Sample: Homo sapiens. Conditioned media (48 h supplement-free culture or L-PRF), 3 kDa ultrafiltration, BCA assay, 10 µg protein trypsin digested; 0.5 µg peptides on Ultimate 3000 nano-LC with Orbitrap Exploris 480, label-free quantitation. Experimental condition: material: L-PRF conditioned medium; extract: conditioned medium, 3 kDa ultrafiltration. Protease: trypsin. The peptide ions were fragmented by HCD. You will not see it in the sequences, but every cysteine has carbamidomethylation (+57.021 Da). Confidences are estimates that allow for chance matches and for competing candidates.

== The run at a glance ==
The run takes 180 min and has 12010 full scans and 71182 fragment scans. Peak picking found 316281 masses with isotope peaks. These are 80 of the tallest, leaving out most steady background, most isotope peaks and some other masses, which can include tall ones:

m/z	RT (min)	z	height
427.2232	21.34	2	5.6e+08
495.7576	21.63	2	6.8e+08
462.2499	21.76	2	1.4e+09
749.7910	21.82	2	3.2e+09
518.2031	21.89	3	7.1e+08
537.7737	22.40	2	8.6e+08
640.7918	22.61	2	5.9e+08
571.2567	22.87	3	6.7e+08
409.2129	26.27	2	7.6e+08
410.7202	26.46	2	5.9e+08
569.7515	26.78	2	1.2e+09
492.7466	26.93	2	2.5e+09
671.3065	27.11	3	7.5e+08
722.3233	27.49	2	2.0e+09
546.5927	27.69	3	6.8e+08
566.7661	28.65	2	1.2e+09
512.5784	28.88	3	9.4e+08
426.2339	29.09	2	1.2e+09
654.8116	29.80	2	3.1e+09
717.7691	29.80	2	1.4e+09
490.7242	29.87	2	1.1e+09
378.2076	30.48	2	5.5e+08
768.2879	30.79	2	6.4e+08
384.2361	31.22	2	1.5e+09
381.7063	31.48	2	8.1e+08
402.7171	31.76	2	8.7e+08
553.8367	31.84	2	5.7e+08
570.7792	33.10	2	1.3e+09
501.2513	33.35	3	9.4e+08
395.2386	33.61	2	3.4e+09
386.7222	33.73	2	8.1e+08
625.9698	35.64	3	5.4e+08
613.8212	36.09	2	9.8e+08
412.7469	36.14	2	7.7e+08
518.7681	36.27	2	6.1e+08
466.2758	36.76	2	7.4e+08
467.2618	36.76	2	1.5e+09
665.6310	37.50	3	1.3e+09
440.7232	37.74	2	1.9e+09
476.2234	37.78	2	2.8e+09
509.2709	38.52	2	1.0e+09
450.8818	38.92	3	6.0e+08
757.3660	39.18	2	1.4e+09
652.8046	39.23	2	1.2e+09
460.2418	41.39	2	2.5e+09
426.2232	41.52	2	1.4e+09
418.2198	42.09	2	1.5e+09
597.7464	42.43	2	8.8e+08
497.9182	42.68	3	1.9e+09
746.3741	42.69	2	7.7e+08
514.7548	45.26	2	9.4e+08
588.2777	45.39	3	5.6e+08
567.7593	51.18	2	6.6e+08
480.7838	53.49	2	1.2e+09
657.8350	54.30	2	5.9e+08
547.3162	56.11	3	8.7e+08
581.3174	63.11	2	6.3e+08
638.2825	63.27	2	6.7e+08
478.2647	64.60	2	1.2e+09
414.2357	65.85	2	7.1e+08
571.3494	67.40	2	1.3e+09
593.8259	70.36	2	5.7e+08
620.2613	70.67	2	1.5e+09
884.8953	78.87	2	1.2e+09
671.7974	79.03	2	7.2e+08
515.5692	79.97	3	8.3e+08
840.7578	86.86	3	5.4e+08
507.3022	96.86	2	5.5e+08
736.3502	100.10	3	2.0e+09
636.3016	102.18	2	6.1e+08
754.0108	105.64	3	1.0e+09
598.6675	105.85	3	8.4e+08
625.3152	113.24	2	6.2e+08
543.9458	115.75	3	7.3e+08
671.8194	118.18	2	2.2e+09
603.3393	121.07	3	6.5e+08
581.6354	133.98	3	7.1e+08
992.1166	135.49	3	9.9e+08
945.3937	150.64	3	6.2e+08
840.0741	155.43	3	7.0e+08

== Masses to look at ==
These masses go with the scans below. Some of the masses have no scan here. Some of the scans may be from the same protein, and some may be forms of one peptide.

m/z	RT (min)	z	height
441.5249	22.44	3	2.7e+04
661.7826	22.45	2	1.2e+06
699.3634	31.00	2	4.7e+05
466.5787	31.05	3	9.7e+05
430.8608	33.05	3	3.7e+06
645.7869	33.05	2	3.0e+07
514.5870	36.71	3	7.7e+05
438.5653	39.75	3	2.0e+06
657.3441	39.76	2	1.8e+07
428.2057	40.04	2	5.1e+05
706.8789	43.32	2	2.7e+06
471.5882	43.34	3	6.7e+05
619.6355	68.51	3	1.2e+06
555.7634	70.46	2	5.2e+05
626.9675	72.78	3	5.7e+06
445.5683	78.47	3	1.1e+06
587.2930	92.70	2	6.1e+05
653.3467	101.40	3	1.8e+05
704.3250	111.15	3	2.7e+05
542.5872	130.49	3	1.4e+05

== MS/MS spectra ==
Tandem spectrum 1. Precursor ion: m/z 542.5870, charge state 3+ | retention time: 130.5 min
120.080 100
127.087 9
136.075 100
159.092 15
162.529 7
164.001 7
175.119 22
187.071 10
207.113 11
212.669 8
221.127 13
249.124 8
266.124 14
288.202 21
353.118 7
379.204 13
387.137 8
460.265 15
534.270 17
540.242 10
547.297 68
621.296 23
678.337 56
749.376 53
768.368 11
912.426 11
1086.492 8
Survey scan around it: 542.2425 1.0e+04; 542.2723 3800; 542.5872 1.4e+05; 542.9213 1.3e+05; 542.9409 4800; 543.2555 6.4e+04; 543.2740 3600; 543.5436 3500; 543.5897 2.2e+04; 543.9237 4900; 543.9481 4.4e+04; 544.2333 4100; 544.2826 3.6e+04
Peak assignments:
ion	m/z
y1 +R	175.119
y3 +WV	460.265
y4 +S	547.297
y5 +M	678.337
y6 +A	749.376
y7 +Y	912.426
y9 +SS	1086.492
b5	540.242
internal-FT-28	221.127
internal-FT	249.124
F immonium	120.080
Y immonium	136.075
W immonium	159.092
Peptide candidates:
- SGFTFSSYAMSWVR [high]

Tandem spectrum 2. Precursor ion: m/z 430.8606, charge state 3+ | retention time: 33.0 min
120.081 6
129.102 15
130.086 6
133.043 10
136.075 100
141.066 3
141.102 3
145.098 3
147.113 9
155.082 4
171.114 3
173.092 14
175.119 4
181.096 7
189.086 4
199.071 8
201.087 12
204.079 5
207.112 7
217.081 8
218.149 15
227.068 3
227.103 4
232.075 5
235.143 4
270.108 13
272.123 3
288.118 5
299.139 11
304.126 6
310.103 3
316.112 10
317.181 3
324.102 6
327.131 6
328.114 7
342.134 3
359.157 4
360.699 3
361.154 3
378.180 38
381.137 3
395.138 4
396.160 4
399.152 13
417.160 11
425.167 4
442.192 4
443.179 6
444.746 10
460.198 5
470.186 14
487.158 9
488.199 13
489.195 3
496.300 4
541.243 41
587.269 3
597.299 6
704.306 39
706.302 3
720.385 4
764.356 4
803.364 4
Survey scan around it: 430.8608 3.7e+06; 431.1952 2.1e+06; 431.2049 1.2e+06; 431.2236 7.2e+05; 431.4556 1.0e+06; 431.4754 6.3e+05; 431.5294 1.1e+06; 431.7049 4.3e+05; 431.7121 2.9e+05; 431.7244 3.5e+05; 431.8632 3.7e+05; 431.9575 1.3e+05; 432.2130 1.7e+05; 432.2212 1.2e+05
Peak assignments:
ion	m/z
y1 +K	147.113
y2 +A	218.149
y3 +C	378.180
y4 +Y	541.243
y5 +Y	704.306
b2 +AE	201.087
b3 +D	316.112
b4 +T	417.160
b5 +A	488.199
b6 +V	587.269
y1-18	129.102
y1-17	130.086
y3-17	361.154
b4-18	399.152
b5-18	470.186
a2	173.092
a3	288.118
internal-AV	171.114
internal-DT-28	189.086
internal-DT-18	199.071
internal-CA-28	204.079
internal-DT	217.081
internal-CA	232.075
internal-YY-28	299.139
internal-YC	324.102
internal-YY	327.131
internal-YCA	395.138
C(cam) immonium	133.043
Y immonium	136.075
Peptide candidates:
- AEDTAVYYCAK [high]

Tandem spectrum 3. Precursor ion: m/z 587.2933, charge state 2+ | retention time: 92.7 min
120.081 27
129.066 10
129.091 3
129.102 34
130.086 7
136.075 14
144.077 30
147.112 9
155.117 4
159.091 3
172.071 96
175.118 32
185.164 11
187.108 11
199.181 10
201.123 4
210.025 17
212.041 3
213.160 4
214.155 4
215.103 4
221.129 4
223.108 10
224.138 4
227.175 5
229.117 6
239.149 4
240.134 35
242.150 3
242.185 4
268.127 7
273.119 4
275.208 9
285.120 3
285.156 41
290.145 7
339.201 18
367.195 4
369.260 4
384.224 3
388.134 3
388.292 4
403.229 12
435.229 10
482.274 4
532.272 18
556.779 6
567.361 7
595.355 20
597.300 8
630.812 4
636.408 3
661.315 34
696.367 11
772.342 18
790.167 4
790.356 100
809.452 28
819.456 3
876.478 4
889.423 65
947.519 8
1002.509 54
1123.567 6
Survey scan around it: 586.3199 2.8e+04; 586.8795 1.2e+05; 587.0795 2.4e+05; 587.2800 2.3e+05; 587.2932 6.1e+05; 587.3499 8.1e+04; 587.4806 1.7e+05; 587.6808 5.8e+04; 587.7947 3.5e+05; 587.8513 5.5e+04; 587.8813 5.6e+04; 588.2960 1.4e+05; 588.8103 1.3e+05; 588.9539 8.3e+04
Peak assignments:
ion	m/z
y1 +R	175.118
y6	790.356
y7 +V	889.423
y8 +I	1002.509
b1 +[+43.0058]-Q	172.071
b2 +I	285.156
b3 +V	384.224
y6-18	772.342
b2-17	268.127
b3-17	367.195
a1	144.077
internal-IV-28	185.164
internal-VD-28	187.108
internal-IV	213.160
internal-VD	215.103
Peptide candidates:
- [+43.0058]-QIVDSPRCR [medium]

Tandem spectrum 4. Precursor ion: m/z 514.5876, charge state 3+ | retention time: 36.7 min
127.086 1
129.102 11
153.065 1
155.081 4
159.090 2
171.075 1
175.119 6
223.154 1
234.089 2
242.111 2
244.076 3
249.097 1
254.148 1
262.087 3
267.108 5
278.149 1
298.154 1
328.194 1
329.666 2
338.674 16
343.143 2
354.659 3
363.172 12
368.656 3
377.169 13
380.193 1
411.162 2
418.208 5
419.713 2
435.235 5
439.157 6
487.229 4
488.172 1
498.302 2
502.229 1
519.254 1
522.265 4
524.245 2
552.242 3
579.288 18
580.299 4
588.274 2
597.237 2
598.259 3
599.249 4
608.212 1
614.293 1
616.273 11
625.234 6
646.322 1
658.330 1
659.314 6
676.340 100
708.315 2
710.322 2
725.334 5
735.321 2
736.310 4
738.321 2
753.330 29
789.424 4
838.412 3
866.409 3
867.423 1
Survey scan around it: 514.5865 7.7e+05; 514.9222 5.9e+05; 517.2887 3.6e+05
Peak assignments: none made
Peptide candidates: unknown

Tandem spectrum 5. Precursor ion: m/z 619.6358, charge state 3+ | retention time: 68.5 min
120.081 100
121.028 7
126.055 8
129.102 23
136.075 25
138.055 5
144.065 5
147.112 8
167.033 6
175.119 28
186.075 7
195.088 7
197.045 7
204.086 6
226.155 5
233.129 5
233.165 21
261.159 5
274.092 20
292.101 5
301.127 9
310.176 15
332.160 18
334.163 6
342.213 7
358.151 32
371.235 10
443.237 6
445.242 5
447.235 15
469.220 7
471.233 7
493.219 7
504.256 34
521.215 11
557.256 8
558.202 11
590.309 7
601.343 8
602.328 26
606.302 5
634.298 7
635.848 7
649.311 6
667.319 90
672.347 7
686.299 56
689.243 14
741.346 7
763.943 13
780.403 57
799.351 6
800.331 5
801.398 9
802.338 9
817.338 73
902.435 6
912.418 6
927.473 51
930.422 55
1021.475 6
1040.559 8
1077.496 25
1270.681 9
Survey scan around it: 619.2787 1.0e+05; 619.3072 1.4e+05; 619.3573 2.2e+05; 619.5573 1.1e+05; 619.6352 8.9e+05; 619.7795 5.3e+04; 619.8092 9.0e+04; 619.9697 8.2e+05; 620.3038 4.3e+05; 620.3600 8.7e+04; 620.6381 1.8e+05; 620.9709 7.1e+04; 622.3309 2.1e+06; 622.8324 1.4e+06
Peak assignments:
ion	m/z
y1 +K	147.112
y2 +Y	310.176
y3 +H	447.235
y4 +G	504.256
y5 +Y	667.319
y5^2+	334.163
y6 +I	780.403
y7 +F	927.473
y8 +L	1040.559
b2 +KP	226.155
b5 +SDE	557.256
b6 +E	686.299
b7 +M	817.338
b8 +L	930.422
b9 +F	1077.496
y1-18	129.102
b8-18	912.418
internal-GH	195.088
internal-LF-28	233.165
internal-LF	261.159
internal-HY	301.127
internal-YGH	358.151
internal-IYGH	471.233
internal-YGHY	521.215
internal-PSDEE	558.202
internal-PSDEEM	689.243
F immonium	120.081
Y immonium	136.075
Peptide candidates:
- KPSDEEMLFIYGHYK [high]

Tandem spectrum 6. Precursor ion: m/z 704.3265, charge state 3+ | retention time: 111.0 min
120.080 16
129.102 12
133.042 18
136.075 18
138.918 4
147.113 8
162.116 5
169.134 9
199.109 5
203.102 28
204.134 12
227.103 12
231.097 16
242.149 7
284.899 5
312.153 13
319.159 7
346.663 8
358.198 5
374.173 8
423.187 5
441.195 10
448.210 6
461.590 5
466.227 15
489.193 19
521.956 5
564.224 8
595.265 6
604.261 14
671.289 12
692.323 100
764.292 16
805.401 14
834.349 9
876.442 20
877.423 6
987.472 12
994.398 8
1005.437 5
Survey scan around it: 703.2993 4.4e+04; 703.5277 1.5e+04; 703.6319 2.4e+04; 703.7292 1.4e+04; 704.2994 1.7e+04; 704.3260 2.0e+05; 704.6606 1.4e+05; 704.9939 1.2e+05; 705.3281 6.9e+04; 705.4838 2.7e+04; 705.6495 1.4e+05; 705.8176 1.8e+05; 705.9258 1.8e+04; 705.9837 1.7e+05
Peak assignments:
ion	m/z
y1 +K	147.113
y2 +G	204.134
y3 +D	319.159
y4 +F	466.227
y5 +E	595.265
y6 +P	692.323
y6^2+	346.663
y7 +L	805.401
y8 +A	876.442
b2 +TE	231.097
b6	671.289
b7 +Y	834.349
b8 +C	994.398
y1-18	129.102
y9-17	987.472
a2	203.102
internal-EP	227.103
internal-IQ	242.149
internal-PVD	312.153
internal-PEF	374.173
internal-EPVD	441.195
internal-PEFD	489.193
internal-PVDEY	604.261
internal-PVDEYC	764.292
F immonium	120.080
C(cam) immonium	133.042
Y immonium	136.075
Peptide candidates:
- TEPVDEYCIQALPEFDGK [high]

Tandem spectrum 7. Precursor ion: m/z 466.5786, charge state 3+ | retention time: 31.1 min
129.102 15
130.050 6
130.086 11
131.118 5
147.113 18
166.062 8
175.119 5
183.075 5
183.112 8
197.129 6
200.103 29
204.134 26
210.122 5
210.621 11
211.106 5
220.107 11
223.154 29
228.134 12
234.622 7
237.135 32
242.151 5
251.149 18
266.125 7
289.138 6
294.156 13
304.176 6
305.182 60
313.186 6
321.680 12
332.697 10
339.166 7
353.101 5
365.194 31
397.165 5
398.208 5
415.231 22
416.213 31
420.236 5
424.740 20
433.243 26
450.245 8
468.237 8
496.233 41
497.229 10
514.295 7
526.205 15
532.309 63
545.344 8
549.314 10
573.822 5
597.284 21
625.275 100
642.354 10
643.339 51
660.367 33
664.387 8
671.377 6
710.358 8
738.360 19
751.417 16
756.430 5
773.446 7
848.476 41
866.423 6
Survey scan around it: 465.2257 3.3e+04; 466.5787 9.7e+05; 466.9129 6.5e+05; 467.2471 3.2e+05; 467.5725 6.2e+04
Peak assignments:
ion	m/z
y1 +K	147.113
y2 +G	204.134
y3 +T	305.182
y4 +Q	433.243
y5 +V	532.309
y6 +Q	660.367
y7 +L	773.446
b2 +VH	237.135
b3 +G	294.156
b4 +A	365.194
b5 +M	496.233
b6 +E	625.275
b7 +L	738.360
b8 +Q	866.423
y1-18	129.102
y1-17	130.086
y4-18	415.231
y4-17	416.213
y5-18	514.295
y6-18	642.354
y6-17	643.339
y6-18^2+	321.680
y7-17	756.430
a5	468.237
a6	597.284
internal-QV	228.134
internal-LQ	242.151
internal-HGA	266.125
internal-HGAM	397.165
Peptide candidates:
- VHGAMELQVQTGK [high]

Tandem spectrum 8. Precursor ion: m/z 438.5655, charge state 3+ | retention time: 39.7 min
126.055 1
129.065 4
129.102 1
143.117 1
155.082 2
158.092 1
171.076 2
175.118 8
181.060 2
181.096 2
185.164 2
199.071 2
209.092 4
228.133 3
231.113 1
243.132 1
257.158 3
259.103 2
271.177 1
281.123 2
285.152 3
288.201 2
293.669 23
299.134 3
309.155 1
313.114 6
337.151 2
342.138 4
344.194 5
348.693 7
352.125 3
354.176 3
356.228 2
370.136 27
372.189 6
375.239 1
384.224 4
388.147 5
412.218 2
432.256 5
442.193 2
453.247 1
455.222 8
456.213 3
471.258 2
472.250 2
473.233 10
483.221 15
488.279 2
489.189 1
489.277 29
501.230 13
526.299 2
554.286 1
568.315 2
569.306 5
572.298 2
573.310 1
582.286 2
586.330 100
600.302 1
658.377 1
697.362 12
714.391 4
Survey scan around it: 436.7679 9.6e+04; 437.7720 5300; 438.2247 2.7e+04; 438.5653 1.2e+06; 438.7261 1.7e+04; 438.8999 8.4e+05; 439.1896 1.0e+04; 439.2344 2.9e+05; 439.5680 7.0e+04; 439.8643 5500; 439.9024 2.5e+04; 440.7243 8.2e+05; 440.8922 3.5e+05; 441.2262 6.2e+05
Peak assignments:
ion	m/z
y1 +R	175.118
y2 +L	288.201
y3 +S	375.239
y4 +G	432.256
y5 +G	489.277
y6 +P	586.330
y6^2+	293.669
y7 +Q	714.391
b5	388.147
b6 +L	501.230
b7 +V	600.302
y1-17	158.092
y2-17	271.177
y5-17	472.250
y6-18	568.315
y6-17	569.306
y6-17^2+	285.152
y7-17	697.362
y7-18^2+	348.693
b2-18	199.071
b4-18	313.114
b5-18	370.136
b6-18	483.221
b7-18	582.286
a6	473.233
internal-PG	155.082
internal-VQ	228.133
internal-SGGG	259.103
internal-PGGS	299.134
internal-PGGSL	412.218
Peptide candidates:
- ESGGGLVQPGGSLR [high]

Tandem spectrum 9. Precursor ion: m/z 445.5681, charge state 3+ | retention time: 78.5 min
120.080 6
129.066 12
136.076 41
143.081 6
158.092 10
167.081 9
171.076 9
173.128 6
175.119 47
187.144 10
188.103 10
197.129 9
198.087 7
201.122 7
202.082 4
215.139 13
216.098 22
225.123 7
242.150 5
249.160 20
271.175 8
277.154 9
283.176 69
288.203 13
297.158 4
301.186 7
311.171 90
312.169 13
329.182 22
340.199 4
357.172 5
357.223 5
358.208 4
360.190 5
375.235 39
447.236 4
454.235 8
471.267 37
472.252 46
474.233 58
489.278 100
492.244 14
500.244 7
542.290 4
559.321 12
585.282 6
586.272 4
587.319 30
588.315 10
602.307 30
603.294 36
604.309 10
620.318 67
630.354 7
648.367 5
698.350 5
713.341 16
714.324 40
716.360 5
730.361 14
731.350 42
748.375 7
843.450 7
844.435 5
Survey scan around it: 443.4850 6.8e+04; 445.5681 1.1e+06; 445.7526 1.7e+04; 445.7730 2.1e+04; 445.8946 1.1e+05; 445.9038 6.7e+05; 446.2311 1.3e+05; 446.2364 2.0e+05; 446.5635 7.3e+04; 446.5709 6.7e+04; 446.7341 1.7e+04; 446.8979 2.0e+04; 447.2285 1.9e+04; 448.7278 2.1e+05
Peak assignments: none made
Peptide candidates: unidentified

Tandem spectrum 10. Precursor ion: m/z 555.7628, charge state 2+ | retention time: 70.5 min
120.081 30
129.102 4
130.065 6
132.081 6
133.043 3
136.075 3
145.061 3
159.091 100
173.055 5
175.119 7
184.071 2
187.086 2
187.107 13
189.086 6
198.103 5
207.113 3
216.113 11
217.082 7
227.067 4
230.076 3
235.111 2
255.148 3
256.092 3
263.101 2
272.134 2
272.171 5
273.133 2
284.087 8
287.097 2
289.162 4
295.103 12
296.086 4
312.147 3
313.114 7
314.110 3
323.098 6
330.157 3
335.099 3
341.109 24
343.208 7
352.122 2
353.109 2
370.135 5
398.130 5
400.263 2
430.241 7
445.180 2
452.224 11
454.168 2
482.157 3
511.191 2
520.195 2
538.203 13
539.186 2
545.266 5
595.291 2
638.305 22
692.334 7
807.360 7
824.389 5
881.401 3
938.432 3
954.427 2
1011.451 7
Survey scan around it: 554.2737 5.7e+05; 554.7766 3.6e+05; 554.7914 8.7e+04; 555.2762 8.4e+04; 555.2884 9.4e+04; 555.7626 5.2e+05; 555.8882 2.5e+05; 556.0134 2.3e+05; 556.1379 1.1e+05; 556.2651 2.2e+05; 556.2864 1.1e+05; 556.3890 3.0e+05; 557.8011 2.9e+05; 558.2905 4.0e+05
Peak assignments:
ion	m/z
y1 +R	175.119
y2 +P	272.171
y4 +GT	430.241
y5 +D	545.266
y5^2+	273.133
y6 +F	692.334
y7 +D	807.360
y8 +F	954.427
y9 +G	1011.451
y2-17	255.148
a2	129.102
F immonium	120.081
Peptide candidates:
- VGFDFDGTPR [high]

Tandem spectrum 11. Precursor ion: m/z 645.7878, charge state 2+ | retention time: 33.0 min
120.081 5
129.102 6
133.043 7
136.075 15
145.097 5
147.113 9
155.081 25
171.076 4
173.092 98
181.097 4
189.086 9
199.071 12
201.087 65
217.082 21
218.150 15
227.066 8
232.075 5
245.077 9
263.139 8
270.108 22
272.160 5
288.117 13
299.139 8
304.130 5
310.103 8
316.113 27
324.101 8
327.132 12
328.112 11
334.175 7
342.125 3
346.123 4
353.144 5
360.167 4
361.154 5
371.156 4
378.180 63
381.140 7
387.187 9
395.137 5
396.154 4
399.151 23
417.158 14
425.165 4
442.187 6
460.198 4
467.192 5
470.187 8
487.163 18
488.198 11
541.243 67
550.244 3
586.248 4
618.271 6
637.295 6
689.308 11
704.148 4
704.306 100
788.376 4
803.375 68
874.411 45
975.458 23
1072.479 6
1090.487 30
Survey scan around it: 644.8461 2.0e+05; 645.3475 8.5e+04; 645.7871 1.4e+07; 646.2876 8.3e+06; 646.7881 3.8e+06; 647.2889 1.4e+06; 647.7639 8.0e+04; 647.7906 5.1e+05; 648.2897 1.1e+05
The same neutral mass as scan 2, at another charge and at about the same time. Shared peaks include that scan's b3, b4, b5, y1, y2, y3, y4 and y5.
Peak assignments:
ion	m/z
y1 +K	147.113
y2 +A	218.150
y3 +C	378.180
y4 +Y	541.243
y5 +Y	704.306
y6 +V	803.375
y7 +A	874.411
y8 +T	975.458
y9 +D	1090.487
b2 +AE	201.087
b3 +D	316.113
b4 +T	417.158
b5 +A	488.198
y1-18	129.102
y3-18	360.167
y3-17	361.154
y9-18	1072.479
b4-18	399.151
b5-18	470.187
a2	173.092
a3	288.117
internal-DT-28	189.086
internal-DT-18	199.071
internal-DT	217.082
internal-ED-18	227.066
internal-CA	232.075
internal-ED	245.077
internal-VY	263.139
internal-TAV	272.160
internal-YY-28	299.139
internal-YC	324.101
internal-YY	327.132
internal-EDT-18	328.112
internal-AVY	334.175
internal-EDT	346.123
internal-DTAV	387.187
internal-YCA	395.137
internal-YYC	487.163
C(cam) immonium	133.043
Y immonium	136.075
Peptide candidates:
- AEDTAVYYCAK [high]

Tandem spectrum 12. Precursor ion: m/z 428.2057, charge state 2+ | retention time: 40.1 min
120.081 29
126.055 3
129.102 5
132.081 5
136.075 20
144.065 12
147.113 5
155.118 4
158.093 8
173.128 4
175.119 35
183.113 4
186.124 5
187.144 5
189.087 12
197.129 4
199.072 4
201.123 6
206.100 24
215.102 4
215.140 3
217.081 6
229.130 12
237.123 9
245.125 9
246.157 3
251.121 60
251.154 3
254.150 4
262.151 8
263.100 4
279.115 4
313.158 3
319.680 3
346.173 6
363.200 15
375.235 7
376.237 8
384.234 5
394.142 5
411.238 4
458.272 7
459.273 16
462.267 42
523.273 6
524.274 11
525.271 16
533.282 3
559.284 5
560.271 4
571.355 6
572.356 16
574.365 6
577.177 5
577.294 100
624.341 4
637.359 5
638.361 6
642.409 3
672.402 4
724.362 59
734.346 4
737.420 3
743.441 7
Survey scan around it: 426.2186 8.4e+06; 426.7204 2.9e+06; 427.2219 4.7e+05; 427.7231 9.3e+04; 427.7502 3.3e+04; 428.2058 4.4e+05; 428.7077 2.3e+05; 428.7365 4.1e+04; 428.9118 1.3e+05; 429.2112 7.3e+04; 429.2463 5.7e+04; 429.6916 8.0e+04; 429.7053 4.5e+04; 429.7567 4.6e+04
Peak assignments:
ion	m/z
y1 +R	175.119
y2 +S	262.151
y3 +T	363.200
y4 +V	462.267
y5 +D	577.294
y6 +F	724.362
b2 +MF	279.115
b3 +D	394.142
y1-17	158.093
y2-17	245.125
y3-17	346.173
y5-18	559.284
y5-17	560.271
a2	251.121
internal-VT-28	173.128
internal-VT-18	183.113
internal-TS	189.087
internal-VT	201.123
internal-DV	215.102
F immonium	120.081
Peptide candidates:
- MFDVTSR [high]

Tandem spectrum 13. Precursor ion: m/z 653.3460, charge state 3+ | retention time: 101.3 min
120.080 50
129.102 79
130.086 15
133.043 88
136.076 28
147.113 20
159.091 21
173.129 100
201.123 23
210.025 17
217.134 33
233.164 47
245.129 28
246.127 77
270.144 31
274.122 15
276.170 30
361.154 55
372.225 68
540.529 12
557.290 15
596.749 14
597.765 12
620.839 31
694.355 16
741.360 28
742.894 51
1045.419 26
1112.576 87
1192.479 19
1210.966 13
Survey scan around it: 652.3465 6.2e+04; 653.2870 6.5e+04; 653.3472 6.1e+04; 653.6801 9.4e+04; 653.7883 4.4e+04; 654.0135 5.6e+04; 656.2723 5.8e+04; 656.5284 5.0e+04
Peak assignments:
ion	m/z
y1 +K	147.113
y4 +PGA	372.225
y10	1112.576
y11^2+ +K	620.839
y13^2+ +PF	742.894
b2 +SL	201.123
b3 +C	361.154
y1-18	129.102
y1-17	130.086
a2	173.129
internal-PF-28	217.134
internal-PF	245.129
internal-LC-28	246.127
internal-LC	274.122
internal-FK	276.170
internal-PLCELQ	741.360
F immonium	120.080
C(cam) immonium	133.043
Peptide candidates:
- SLCIPFKPLCELQPGAK [fairly high]

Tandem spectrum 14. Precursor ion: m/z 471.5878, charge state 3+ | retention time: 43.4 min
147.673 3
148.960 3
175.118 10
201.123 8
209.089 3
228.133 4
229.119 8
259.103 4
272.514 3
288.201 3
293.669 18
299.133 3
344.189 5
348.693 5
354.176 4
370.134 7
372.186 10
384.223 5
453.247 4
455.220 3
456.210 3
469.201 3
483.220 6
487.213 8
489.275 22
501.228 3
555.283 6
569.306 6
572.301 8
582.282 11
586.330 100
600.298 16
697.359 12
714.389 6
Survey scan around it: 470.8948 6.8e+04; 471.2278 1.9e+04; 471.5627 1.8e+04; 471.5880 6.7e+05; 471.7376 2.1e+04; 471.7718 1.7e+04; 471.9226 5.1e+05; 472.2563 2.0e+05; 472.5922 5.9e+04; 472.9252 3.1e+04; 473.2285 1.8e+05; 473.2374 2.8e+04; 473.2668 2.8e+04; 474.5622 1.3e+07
Against scan 8, the neutral mass is about 99.07 Da heavier. Shared peaks include that scan's y1, y2, y5, y6, y6^2+ and y7. Moved by the same mass: that scan's b5 to 487.213 (b6 here), b6 to 600.298 (b7 here).
Peak assignments:
ion	m/z
y1 +R	175.118
y2 +L	288.201
y5 +GGS	489.275
y6 +P	586.330
y6^2+	293.669
y7 +Q	714.389
b2 +VE	229.119
b6	487.213
b7 +L	600.298
y6-17	569.306
y7-17	697.359
y7-18^2+	348.693
b6-18	469.201
b7-18	582.282
a2	201.123
a7	572.301
internal-VQ	228.133
internal-SGGG	259.103
internal-PGGS	299.133
Peptide candidates:
- VESGGGLVQPGGSLR [high]

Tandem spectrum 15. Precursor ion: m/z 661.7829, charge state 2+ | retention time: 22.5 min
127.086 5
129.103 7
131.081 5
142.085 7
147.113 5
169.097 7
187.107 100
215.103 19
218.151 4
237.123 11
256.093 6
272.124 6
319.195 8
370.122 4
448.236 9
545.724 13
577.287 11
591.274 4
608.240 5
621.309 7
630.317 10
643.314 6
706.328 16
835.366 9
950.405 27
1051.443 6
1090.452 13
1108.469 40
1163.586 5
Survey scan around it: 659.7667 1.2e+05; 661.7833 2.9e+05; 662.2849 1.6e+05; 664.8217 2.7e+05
Peak assignments:
ion	m/z
y1 +K	147.113
y2 +A	218.151
y3 +T	319.195
y4 +E	448.236
y5 +E	577.287
y6 +E	706.328
y7 +E	835.366
y8 +D	950.405
y9 +T	1051.443
y10 +G	1108.469
b2 +DV	215.103
b3 +G	272.124
y1-18	129.103
y10-18	1090.452
y10-18^2+	545.724
a2	187.107
Peptide candidates:
- DVGTDEEEETAK [high]

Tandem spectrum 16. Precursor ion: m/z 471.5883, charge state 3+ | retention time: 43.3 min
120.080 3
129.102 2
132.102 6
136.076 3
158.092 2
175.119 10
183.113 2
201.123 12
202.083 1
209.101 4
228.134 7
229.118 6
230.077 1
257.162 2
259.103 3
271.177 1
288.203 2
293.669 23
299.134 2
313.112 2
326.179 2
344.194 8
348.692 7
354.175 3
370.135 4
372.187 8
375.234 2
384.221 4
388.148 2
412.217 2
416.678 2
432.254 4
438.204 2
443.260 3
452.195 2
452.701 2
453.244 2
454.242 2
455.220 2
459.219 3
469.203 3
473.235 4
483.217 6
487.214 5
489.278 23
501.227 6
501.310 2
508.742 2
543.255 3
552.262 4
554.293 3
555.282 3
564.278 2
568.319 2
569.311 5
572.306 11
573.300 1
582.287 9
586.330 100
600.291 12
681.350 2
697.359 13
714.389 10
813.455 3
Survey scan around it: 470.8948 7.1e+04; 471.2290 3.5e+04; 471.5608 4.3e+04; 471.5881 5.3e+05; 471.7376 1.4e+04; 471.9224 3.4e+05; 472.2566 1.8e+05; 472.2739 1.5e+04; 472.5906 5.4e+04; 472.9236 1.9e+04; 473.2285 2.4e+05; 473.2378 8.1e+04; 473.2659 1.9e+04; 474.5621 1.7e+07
The same precursor as scan 14 and at about the same time. The peaks in common include scan 14's b2, b6, y1, y2, y5, y6, y6^2+ and y7.
Peak assignments:
ion	m/z
y1 +R	175.119
y2 +L	288.203
y3 +S	375.234
y4 +G	432.254
y5 +G	489.278
y6 +P	586.330
y6^2+	293.669
y7 +Q	714.389
y8 +V	813.455
b2 +VE	229.118
b6	487.214
y1-17	158.092
y2-17	271.177
y6-18	568.319
y7-17	697.359
y7-18^2+	348.692
b6-18	469.203
b7-18	582.287
b8-18	681.350
a2	201.123
a6	459.219
internal-SGG	202.083
internal-VQ	228.134
internal-SGGG	259.103
internal-PGGS	299.134
internal-PGGSL	412.217
Peptide candidates:
- VESGGGLVQPGGSLR [high]

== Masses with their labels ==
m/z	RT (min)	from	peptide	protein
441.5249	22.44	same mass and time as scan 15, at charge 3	DVGTDEEEETAK	HSP90B1
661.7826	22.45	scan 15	DVGTDEEEETAK	HSP90B1
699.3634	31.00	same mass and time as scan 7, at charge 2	VHGAMELQVQTGK	VSIR
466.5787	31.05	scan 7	VHGAMELQVQTGK	VSIR
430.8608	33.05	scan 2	AEDTAVYYCAK	IGHV3-23 (or a close relative)
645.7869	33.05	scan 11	AEDTAVYYCAK	IGHV3-23 (or a close relative)
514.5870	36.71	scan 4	unassigned	-
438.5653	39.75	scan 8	ESGGGLVQPGGSLR	IGHV3-23 (or a close relative)
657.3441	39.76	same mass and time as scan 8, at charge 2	ESGGGLVQPGGSLR	IGHV3-23 (or a close relative)
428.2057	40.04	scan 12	MFDVTSR	RAN
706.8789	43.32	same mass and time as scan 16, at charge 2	VESGGGLVQPGGSLR	IGHV3-23 (or a close relative)
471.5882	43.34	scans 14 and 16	VESGGGLVQPGGSLR	IGHV3-23 (or a close relative)
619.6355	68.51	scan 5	KPSDEEMLFIYGHYK	DBI
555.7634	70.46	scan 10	VGFDFDGTPR	PSMA7
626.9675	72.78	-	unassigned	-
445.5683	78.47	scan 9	unassigned	-
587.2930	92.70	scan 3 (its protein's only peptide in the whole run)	[+43.0058]-QIVDSPRCR (uncertain)	MAGI1, if the peptide is right (rests on one peptide)
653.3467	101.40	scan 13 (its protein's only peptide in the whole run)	SLCIPFKPLCELQPGAK	EPRS1 (rests on one peptide)
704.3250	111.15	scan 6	TEPVDEYCIQALPEFDGK	HSP90B1
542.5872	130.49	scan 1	SGFTFSSYAMSWVR	IGHV3-23

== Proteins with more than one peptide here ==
- Scans 1, 2, 8, 11, 14 and 16: 4 peptides of Immunoglobulin heavy variable 3-23 (IGHV3-23, P01764). These scans cover residues 24-38, 44-57 and 107-117 of its 117 residues. 3 of the peptides could also come from a close relative.
- Scans 6 and 15: 2 peptides of Endoplasmin (HSP90B1, P14625). These scans cover residues 569-586 and 783-794 of its 803 residues.